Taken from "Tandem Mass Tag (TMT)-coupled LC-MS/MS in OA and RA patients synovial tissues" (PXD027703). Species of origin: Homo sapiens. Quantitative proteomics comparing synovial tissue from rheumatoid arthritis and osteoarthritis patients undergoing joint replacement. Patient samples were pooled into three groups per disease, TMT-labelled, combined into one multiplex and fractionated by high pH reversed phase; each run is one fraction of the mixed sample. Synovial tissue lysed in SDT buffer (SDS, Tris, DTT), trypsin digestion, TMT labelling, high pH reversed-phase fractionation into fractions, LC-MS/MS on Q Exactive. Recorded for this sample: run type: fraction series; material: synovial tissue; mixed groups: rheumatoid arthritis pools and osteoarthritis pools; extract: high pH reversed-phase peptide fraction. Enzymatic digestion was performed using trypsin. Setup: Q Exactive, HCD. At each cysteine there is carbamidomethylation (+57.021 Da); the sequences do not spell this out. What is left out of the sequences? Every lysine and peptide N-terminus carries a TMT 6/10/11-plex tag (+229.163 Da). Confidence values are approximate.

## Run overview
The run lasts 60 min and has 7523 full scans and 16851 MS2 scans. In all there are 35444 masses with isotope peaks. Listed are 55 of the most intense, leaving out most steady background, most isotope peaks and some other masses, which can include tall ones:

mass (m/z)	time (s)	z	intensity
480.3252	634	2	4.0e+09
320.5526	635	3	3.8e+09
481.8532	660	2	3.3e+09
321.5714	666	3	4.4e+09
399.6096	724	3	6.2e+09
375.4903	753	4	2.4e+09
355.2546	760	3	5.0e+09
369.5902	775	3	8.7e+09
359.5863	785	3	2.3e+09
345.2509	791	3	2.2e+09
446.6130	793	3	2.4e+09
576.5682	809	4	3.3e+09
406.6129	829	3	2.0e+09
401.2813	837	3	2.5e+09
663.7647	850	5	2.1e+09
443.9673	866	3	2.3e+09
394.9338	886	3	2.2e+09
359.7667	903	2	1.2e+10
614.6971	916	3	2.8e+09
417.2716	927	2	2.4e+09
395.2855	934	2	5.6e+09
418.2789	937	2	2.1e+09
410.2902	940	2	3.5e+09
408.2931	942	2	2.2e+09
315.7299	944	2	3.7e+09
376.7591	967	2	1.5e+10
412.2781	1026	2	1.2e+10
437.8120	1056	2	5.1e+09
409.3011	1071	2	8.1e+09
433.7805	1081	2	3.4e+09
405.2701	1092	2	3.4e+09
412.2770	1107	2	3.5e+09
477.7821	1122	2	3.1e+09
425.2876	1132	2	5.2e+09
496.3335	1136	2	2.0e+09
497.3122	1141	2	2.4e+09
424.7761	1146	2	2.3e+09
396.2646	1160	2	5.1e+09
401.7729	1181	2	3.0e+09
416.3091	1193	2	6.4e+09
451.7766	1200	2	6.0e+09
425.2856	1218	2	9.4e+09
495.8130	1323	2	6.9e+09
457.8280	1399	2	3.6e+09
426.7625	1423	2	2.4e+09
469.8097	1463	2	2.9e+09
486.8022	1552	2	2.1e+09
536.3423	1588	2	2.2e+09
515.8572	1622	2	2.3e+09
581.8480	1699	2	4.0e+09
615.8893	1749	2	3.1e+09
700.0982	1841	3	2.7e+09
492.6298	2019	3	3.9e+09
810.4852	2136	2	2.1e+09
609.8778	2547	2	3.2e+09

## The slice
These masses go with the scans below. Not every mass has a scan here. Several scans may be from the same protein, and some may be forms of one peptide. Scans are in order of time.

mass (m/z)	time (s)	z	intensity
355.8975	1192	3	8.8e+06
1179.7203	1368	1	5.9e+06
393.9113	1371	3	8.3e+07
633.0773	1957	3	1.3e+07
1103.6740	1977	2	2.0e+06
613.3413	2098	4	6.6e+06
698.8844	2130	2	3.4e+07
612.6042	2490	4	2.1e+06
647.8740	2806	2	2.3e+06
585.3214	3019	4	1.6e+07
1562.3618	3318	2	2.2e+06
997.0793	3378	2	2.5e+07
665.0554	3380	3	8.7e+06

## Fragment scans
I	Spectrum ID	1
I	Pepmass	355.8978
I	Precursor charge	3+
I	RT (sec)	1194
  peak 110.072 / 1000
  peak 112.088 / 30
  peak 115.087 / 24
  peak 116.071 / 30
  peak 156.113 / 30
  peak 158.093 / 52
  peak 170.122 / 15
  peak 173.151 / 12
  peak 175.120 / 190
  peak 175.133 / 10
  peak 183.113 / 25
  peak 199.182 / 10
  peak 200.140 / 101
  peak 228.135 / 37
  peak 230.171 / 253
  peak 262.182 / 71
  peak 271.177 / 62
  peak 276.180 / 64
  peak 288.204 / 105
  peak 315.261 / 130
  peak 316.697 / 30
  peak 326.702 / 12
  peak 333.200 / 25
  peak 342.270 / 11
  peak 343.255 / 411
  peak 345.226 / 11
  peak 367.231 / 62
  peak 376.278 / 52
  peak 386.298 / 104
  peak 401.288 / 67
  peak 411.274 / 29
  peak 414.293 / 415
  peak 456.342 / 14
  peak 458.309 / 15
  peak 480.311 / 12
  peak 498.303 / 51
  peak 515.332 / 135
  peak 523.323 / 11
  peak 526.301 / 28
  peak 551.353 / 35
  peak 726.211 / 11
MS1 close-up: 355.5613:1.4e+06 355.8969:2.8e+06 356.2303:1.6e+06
Peptide call: LAHNILR
Conf.: 98%
Assigned peaks:
175.120 → y1 +R
288.204 → y2 +L
401.288 → y3 +I
515.332 → y4 +N
326.702 → y5++ +H
343.255 → b1 +L
414.293 → b2 +A
551.353 → b3 +H
276.180 → b3++
333.200 → b4++ +N
158.093 → y1-NH3
271.177 → y2-NH3
498.303 → y4-NH3
315.261 → a1
386.298 → a2
200.140 → NI-CO internal
228.135 → NI internal
110.072 → immonium H
112.088 → immonium R-NH3
230.171 → cleaved tag

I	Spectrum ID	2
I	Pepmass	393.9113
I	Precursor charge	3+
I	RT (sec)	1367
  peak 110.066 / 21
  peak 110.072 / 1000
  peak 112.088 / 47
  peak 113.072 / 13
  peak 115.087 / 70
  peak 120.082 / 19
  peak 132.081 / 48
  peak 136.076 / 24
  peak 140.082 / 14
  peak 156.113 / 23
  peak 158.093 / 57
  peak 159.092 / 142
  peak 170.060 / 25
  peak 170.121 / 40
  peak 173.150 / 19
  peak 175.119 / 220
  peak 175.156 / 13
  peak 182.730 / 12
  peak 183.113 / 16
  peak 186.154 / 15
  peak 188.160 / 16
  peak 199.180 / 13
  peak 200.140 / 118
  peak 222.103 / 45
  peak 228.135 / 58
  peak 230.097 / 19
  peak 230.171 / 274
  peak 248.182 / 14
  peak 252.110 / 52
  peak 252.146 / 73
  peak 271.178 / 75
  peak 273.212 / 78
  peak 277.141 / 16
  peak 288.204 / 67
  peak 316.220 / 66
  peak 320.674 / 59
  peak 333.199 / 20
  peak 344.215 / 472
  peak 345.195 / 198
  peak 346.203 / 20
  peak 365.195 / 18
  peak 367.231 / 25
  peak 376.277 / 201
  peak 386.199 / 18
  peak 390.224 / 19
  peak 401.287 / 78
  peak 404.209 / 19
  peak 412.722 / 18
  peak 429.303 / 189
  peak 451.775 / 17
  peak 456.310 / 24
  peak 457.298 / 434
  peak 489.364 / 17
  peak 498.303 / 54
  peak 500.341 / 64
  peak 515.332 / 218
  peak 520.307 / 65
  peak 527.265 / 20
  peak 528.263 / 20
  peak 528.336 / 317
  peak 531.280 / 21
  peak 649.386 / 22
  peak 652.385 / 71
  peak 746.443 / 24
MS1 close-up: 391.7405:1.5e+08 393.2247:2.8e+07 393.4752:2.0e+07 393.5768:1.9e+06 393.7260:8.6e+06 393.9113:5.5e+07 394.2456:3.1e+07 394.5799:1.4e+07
Against scan 1, the neutral mass is about 114.04 Da heavier. The peaks in common include that scan's y1, y2, y3 and y4. Moved by the same mass, divided by the ion's charge: that scan's b1 to 457.298 (b2 here), b2 to 528.336 (b3 here), b3++ to 333.199 (b4++ here), b4++ to 390.224 (b5++ here).
Peptide call: NLAHNILR
Conf.: 99%
Assigned peaks:
175.119 → y1 +R
288.204 → y2 +L
401.287 → y3 +I
515.332 → y4 +N
652.385 → y5 +H
344.215 → b1 +N
457.298 → b2 +L
528.336 → b3 +A
333.199 → b4++ +H
390.224 → b5++ +N
158.093 → y1-NH3
271.178 → y2-NH3
498.303 → y4-NH3
316.220 → a1
429.303 → a2
500.341 → a3
200.140 → NI-CO internal
228.135 → NI internal
252.110 → HN internal
365.195 → HNI internal
110.072 → immonium H
112.088 → immonium R-NH3
230.171 → cleaved tag

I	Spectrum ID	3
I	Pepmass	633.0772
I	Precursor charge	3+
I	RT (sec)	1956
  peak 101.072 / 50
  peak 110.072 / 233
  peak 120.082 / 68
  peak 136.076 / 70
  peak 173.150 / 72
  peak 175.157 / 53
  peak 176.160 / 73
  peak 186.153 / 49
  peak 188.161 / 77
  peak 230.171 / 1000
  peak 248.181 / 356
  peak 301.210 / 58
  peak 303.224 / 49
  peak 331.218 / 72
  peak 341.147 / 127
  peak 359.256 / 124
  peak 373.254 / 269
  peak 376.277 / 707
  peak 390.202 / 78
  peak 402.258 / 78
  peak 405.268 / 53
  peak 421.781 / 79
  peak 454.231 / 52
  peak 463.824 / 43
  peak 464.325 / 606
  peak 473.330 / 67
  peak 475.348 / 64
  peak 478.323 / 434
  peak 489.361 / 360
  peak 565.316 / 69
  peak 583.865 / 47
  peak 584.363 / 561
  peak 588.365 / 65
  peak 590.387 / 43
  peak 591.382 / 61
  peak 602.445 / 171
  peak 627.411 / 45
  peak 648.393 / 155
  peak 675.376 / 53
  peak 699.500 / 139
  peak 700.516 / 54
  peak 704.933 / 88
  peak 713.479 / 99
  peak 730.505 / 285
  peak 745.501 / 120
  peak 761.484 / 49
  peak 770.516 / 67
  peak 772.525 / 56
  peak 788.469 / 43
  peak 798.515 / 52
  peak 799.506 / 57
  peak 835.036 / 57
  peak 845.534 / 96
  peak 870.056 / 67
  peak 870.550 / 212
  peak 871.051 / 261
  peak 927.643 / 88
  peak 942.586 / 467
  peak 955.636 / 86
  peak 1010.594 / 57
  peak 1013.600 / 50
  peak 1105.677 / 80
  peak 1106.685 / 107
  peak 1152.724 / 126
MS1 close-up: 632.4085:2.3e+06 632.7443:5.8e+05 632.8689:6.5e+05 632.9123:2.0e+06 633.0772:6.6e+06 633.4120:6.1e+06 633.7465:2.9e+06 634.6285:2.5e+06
Peptide call: TGKPIPDQLLK
Conf.: 99%
Assigned peaks:
376.277 → y1 +K
489.361 → y2 +L
602.445 → y3 +L
730.505 → y4 +Q
845.534 → y5 +D
942.586 → y6 +P
1152.724 → y8 +PI
331.218 → b1 +T
745.501 → b3 +GK
373.254 → b3++
421.781 → b4++ +P
955.636 → b5 +I
478.323 → b5++
584.363 → b7++ +PD
648.393 → b8++ +Q
704.933 → b9++ +L
761.484 → b10++ +L
713.479 → y4-NH3
303.224 → a1
927.643 → a5
341.147 → PDQ internal
454.231 → IPDQ internal
101.072 → immonium Q
230.171 → cleaved tag

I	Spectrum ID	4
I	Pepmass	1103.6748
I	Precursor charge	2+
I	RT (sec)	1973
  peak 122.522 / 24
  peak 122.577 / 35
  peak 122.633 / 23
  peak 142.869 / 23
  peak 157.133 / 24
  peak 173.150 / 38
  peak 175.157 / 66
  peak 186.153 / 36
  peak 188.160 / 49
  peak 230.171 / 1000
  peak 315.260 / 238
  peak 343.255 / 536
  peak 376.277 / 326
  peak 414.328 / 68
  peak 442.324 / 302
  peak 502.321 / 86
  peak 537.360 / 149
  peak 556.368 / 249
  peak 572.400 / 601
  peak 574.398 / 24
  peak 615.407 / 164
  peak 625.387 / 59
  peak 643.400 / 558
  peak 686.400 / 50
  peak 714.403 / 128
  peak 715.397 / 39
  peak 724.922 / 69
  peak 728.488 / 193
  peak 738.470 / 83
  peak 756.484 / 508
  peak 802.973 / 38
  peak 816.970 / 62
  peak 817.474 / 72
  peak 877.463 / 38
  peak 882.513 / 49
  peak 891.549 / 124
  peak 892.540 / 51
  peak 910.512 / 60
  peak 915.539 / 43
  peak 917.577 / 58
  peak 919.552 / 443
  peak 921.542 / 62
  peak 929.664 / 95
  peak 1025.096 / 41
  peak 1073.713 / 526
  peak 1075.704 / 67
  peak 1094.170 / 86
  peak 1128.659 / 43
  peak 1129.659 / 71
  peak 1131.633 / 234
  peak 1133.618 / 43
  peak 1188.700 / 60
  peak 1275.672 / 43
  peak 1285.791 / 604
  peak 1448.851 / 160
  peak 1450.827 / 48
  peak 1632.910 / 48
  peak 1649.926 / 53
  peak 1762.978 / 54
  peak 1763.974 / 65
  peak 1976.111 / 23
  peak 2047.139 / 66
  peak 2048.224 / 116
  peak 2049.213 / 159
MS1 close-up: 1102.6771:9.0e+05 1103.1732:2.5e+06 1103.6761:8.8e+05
Peptide call: LVNSLYPDGSKPVK via the M+2 peak
Conf.: 99%
Assigned peaks:
376.277 → y1 +K
572.400 → y3 +PV
929.664 → y4 +K
1073.713 → y6 +GS
1285.791 → y8 +PD
1448.851 → y9 +Y
724.922 → y9++
343.255 → b1 +L
442.324 → b2 +V
556.368 → b3 +N
643.400 → b4 +S
756.484 → b5 +L
919.552 → b6 +Y
1131.633 → b8 +PD
1275.672 → b10 +GS
816.970 → b11++ +K
625.387 → b4-H2O
738.470 → b5-H2O
315.260 → a1
414.328 → a2
615.407 → a4
728.488 → a5
891.549 → a6
1094.170 → precursor-NH3++
502.321 → GSK internal
714.403 → PDGSK internal
230.171 → cleaved tag
817.474 → b11++ 13C

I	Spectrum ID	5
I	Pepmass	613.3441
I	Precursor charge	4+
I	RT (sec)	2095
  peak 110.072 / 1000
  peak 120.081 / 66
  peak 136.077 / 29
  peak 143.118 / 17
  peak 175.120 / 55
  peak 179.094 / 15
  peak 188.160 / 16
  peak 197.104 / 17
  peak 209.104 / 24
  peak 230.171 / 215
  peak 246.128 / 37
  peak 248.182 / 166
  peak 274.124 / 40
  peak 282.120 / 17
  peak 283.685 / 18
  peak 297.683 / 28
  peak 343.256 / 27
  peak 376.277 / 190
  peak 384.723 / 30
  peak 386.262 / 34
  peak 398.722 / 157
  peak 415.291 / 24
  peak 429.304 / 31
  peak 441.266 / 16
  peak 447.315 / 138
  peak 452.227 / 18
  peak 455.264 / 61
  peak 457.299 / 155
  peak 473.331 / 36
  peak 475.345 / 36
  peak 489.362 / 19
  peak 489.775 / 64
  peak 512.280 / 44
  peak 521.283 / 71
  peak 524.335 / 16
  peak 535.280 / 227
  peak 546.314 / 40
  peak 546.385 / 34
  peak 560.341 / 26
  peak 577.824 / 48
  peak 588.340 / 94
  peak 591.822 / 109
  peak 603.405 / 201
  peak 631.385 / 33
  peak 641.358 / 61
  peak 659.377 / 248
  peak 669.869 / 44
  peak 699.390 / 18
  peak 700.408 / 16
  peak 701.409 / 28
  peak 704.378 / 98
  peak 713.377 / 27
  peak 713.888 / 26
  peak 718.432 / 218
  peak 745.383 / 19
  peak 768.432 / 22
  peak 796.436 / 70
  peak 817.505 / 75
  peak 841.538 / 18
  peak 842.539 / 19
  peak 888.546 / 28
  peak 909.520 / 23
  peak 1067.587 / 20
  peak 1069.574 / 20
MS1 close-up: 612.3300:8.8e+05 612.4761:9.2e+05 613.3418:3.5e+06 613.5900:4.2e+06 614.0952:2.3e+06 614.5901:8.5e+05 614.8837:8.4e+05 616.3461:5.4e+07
Peptide call: INMAHLCIVGSHAVN[Deamidated]GVAK
Conf.: 99%
Assigned peaks:
376.277 → y1 +K
447.315 → y2 +A
546.385 → y3 +V
603.405 → y4 +G
718.432 → y5 +N[Deamidated]
817.505 → y6 +V
888.546 → y7 +A
343.256 → b1 +I
457.299 → b2 +N
588.340 → b3 +M
659.377 → b4 +A
796.436 → b5 +H
398.722 → b5++
909.520 → b6 +L
455.264 → b6++
535.280 → b7++ +C
591.822 → b8++ +I
641.358 → b9++ +V
669.869 → b10++ +G
713.377 → b11++ +S
701.409 → y5-NH3
704.378 → b11-H2O++
429.304 → a2
560.341 → a3
631.385 → a4
209.104 → AH internal
246.128 → LC-CO internal
274.124 → LC internal
282.120 → GSH internal
110.072 → immonium H
230.171 → cleaved tag

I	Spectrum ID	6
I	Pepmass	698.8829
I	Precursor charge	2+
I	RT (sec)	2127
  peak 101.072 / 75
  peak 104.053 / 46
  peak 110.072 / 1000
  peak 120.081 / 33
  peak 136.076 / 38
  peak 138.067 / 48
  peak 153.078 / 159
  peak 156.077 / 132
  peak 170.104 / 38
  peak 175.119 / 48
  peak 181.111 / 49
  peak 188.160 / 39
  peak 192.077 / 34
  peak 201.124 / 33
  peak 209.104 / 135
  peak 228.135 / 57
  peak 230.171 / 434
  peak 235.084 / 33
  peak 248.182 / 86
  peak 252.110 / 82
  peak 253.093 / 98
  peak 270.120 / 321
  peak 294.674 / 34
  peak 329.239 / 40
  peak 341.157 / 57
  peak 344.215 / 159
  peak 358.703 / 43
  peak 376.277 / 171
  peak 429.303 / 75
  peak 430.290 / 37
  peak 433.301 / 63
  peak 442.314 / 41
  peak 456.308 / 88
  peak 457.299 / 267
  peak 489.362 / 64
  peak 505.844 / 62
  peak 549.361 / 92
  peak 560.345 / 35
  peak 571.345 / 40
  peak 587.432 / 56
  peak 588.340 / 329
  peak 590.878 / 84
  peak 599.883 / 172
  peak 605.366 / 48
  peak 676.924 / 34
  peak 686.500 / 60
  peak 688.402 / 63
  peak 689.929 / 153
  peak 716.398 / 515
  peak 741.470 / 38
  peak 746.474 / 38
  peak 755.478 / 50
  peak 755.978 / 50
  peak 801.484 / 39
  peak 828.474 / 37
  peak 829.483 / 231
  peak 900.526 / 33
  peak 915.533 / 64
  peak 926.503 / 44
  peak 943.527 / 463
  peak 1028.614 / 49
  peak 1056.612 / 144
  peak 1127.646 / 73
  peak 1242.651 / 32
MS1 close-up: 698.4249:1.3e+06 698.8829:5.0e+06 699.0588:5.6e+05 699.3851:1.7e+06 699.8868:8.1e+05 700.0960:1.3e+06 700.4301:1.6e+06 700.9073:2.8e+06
Peptide call: NLMQLNLAHN
Conf.: 99%
Assigned peaks:
270.120 → y2 +HN
341.157 → y3 +A
344.215 → b1 +N
457.299 → b2 +L
588.340 → b3 +M
716.398 → b4 +Q
829.483 → b5 +L
943.527 → b6 +N
1056.612 → b7 +L
1127.646 → b8 +A
252.110 → y2-H2O
253.093 → y2-NH3
926.503 → b6-NH3
429.303 → a2
560.345 → a3
688.402 → a4
801.484 → a5
915.533 → a6
1028.614 → a7
181.111 → AH-CO internal
209.104 → AH internal
228.135 → LN internal
101.072 → immonium Q
104.053 → immonium M
110.072 → immonium H
230.171 → cleaved tag

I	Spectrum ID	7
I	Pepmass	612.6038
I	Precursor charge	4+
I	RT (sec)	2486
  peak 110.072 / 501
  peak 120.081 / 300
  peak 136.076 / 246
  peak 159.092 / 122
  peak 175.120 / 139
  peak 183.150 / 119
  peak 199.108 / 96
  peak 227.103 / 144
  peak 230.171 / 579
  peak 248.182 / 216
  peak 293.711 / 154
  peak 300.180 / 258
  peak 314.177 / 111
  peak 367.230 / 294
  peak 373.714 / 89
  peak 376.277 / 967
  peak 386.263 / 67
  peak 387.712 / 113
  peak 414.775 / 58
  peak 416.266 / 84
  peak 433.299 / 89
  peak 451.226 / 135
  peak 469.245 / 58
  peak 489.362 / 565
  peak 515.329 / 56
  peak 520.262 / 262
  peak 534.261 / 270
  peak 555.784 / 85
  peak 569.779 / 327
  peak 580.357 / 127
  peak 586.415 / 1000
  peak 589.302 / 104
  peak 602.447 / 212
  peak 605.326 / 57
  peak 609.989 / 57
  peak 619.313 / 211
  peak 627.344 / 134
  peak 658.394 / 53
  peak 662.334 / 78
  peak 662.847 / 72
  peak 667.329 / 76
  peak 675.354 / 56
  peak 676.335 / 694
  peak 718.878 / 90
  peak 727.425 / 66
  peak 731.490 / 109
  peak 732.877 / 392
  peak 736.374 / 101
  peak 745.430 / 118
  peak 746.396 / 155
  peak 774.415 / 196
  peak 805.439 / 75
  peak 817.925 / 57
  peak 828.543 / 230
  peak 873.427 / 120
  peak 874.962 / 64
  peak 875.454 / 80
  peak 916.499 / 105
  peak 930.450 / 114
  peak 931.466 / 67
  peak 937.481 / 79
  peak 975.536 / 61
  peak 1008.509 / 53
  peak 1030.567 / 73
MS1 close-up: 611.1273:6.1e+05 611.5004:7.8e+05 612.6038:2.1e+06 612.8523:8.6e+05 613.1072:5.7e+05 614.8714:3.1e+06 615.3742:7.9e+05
Peptide call: TEEFHGHAVNLLGNLPLK
Conf.: 99%
Assigned peaks:
376.277 → y1 +K
489.362 → y2 +L
586.415 → y3 +P
293.711 → y3++
589.302 → b3 +TEE
736.374 → b4 +F
873.427 → b5 +H
930.450 → b6 +G
534.261 → b7++ +H
569.779 → b8++ +A
619.313 → b9++ +V
676.335 → b10++ +N
451.226 → b10+++
732.877 → b11++ +L
817.925 → b13++ +LG
667.329 → b10-H2O++
110.072 → immonium H
120.081 → immonium F
230.171 → cleaved tag

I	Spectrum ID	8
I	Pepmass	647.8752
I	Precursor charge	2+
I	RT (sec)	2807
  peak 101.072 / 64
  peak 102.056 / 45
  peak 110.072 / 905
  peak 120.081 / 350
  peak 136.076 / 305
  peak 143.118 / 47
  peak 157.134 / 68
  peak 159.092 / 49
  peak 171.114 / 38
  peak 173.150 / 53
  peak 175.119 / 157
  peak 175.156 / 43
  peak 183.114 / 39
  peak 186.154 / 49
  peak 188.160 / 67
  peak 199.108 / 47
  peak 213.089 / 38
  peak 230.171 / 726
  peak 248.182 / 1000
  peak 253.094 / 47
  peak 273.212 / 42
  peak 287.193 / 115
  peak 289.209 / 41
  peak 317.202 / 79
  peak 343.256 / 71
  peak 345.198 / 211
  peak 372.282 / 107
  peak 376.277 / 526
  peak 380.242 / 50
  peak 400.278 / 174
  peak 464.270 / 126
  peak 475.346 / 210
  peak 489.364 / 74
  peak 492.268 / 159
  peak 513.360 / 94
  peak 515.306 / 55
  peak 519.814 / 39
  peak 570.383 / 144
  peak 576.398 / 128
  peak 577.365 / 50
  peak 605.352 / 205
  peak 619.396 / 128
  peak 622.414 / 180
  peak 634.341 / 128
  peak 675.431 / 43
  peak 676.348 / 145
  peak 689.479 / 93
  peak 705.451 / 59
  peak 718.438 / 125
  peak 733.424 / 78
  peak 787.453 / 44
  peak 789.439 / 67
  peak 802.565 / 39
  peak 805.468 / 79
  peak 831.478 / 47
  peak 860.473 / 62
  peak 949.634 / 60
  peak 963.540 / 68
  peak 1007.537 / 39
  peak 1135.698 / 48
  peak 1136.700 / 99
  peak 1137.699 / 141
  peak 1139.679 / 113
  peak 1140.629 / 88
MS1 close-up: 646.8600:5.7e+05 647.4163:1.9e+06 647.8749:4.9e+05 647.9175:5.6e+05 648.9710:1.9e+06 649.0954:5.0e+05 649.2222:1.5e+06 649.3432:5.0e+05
Peptide call: SFPN[Deamidated]LAFIR
Conf.: 85%
Assigned peaks:
175.119 → y1 +R
619.396 → y5
831.478 → y7 +PN[Deamidated]
317.202 → b1 +S
464.270 → b2 +F
676.348 → b4 +PN[Deamidated]
789.439 → b5 +L
860.473 → b6 +A
1007.537 → b7 +F
289.209 → a1
120.081 → immonium F
230.171 → cleaved tag

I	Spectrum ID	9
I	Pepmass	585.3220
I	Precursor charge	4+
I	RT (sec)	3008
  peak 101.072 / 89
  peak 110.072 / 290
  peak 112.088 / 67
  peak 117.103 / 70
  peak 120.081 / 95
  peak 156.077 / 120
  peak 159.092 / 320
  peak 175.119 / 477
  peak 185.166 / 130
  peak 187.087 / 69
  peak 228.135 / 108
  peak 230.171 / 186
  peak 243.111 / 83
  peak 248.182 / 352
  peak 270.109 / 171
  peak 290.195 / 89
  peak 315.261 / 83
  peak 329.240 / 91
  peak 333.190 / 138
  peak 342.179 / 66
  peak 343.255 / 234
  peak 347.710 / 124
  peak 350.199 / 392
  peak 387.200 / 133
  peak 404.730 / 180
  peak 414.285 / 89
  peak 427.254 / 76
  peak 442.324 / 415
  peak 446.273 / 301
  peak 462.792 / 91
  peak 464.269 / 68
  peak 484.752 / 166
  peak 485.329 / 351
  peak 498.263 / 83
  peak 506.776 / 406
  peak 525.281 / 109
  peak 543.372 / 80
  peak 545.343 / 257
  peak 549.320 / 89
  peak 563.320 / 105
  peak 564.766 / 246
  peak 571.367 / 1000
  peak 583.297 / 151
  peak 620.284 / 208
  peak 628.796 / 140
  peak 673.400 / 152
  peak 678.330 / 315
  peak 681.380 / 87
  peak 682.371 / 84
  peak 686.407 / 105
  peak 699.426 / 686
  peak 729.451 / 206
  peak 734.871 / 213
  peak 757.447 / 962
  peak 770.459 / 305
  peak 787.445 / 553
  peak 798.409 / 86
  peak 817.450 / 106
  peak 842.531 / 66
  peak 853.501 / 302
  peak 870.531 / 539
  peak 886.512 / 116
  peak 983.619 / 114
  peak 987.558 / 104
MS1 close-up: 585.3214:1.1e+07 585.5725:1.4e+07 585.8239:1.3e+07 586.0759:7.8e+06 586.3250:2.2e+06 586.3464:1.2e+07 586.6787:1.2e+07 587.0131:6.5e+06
Peptide call: LVEWIIVQCGPDVGRPDR
Conf.: 99%
Assigned peaks:
175.119 → y1 +R
387.200 → y3 +PD
350.199 → y6++ +VGR
484.752 → y9++ +GPD
564.766 → y10++ +C
628.796 → y11++ +Q
678.330 → y12++ +V
734.871 → y13++ +I
343.255 → b1 +L
442.324 → b2 +V
571.367 → b3 +E
757.447 → b4 +W
870.531 → b5 +I
983.619 → b6 +I
583.297 → y5-NH3
681.380 → y6-H2O
682.371 → y6-NH3
620.284 → y11-NH3++
315.261 → a1
543.372 → a3
729.451 → a4
842.531 → a5
228.135 → VQ internal
270.109 → GPD internal
525.281 → PDVGR internal
101.072 → immonium Q
112.088 → immonium R-NH3
159.092 → immonium W
230.171 → cleaved tag

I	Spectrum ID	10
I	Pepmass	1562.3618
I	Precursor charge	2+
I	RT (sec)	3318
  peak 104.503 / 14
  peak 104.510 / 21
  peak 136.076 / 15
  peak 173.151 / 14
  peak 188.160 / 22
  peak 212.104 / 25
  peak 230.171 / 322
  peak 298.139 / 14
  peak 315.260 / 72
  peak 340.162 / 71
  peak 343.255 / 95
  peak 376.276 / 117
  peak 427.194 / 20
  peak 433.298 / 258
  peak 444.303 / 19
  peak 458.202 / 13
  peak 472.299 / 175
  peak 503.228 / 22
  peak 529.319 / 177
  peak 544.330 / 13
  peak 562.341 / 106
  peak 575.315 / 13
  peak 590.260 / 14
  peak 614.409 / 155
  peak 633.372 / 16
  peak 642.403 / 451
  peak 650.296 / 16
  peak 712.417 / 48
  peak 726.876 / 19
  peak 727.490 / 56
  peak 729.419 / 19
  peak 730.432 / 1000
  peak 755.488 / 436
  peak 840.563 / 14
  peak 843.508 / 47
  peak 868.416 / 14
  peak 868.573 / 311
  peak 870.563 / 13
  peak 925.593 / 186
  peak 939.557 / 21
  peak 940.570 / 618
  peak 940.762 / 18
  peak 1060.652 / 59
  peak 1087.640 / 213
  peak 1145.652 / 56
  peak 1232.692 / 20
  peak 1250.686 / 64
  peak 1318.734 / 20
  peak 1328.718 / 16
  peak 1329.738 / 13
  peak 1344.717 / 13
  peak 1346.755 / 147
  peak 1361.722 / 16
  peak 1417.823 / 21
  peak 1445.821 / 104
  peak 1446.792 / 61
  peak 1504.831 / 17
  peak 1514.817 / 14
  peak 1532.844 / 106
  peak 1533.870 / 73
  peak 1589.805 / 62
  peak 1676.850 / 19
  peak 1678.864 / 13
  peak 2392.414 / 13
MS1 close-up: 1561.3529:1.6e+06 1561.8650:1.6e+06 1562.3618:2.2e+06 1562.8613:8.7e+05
Peptide call: LEGLLLGYGSNVSPNQYFPLPAEGK via the M+2 peak
Conf.: 98%
Assigned peaks:
376.276 → y1 +K
433.298 → y2 +G
562.341 → y3 +E
633.372 → y4 +A
730.432 → y5 +P
843.508 → y6 +L
940.570 → y7 +P
1087.640 → y8 +F
343.255 → b1 +L
472.299 → b2 +E
529.319 → b3 +G
642.403 → b4 +L
755.488 → b5 +L
868.573 → b6 +L
925.593 → b7 +G
1346.755 → b11
1445.821 → b12 +V
1532.844 → b13 +S
544.330 → y3-H2O
712.417 → y5-H2O
1361.722 → y10-NH3
1329.738 → b11-NH3
315.260 → a1
444.303 → a2
614.409 → a4
727.490 → a5
1417.823 → a12
212.104 → PN internal
298.139 → PAE internal
340.162 → PNQ internal
427.194 → SPNQ internal
503.228 → PNQY internal
650.296 → PNQYF internal
136.076 → immonium Y
230.171 → cleaved tag

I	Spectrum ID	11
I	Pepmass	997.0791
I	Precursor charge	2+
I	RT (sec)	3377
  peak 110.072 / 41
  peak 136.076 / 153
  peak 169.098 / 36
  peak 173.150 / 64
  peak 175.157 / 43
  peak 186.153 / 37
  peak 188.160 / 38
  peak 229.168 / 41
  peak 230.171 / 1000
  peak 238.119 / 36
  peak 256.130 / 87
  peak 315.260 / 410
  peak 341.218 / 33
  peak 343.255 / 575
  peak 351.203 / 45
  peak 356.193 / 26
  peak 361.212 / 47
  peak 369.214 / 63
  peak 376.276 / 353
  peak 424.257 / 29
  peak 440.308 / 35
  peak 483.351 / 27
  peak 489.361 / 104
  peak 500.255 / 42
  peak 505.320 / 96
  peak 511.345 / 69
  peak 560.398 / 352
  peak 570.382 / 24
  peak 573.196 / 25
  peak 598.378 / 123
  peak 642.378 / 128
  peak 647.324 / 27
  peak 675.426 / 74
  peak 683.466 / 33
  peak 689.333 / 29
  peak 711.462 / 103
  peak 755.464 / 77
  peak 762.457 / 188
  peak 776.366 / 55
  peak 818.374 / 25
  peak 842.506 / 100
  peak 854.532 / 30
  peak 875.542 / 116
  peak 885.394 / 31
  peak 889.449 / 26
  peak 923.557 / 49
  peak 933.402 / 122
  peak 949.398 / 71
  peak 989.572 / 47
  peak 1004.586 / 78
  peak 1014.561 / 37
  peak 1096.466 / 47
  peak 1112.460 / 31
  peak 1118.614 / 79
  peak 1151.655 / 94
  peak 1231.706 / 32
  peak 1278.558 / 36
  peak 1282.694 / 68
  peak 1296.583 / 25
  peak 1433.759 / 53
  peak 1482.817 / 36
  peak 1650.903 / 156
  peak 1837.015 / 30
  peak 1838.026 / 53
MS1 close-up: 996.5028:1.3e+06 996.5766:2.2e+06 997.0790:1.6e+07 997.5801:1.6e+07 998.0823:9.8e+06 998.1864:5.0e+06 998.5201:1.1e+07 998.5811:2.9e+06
Peptide call: LPASLMFEISDALK
Conf.: 99%
Assigned peaks:
376.276 → y1 +K
489.361 → y2 +L
560.398 → y3 +A
675.426 → y4 +D
762.457 → y5 +S
875.542 → y6 +I
1004.586 → y7 +E
1151.655 → y8 +F
1282.694 → y9 +M
1482.817 → y11 +SL
1650.903 → y13 +PA
343.255 → b1 +L
440.308 → b2 +P
511.345 → b3 +A
598.378 → b4 +S
711.462 → b5 +L
842.506 → b6 +M
989.572 → b7 +F
1118.614 → b8 +E
1231.706 → b9 +I
1433.759 → b11 +SD
315.260 → a1
483.351 → a3
570.382 → a4
683.466 → a5
169.098 → PA internal
238.119 → PAS-H2O internal
256.130 → PAS internal
369.214 → PASL internal
500.255 → PASLM internal
647.324 → PASLMF internal
230.171 → cleaved tag

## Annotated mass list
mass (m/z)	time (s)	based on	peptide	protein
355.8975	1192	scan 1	LAHNILR	PRELP
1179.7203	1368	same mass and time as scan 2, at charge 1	NLAHNILR	PRELP
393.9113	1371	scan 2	NLAHNILR	PRELP
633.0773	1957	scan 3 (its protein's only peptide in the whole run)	TGKPIPDQLLK	HAAO (rests on one peptide)
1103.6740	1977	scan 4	LVNSLYPDGSKPVK via the M+2 peak	TAGLN
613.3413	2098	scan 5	INMAHLCIVGSHAVN[Deamidated]GVAK	PYGL
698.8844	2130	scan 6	NLMQLNLAHN	PRELP
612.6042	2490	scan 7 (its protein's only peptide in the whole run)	TEEFHGHAVNLLGNLPLK	RIC8A (rests on one peptide)
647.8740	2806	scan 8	SFPN[Deamidated]LAFIR	PRELP
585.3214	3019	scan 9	LVEWIIVQCGPDVGRPDR	TAGLN
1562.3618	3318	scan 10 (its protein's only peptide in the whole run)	LEGLLLGYGSNVSPNQYFPLPAEGK via the M+2 peak	ABI3BP (rests on one peptide)
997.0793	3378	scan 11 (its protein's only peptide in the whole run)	LPASLMFEISDALK	ABI3BP (rests on one peptide)
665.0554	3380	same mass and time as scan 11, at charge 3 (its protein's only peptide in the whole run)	LPASLMFEISDALK	ABI3BP (rests on one peptide)

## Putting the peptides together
- Scans 1, 2, 6 and 8: 4 peptides of Prolargin (PRELP, P51888). These scans cover residues 222-234 and 264-272 of its 382 residues.
- Scans 4 and 9: 2 peptides of Transgelin (TAGLN, Q01995). These scans cover residues 30-47 and 65-78 of its 201 residues.
- Scans 10 and 11: 2 peptides of Target of Nesh-SH3 (ABI3BP, Q7Z7G0). These scans cover residues 56-80 and 287-300 of its 1068 residues.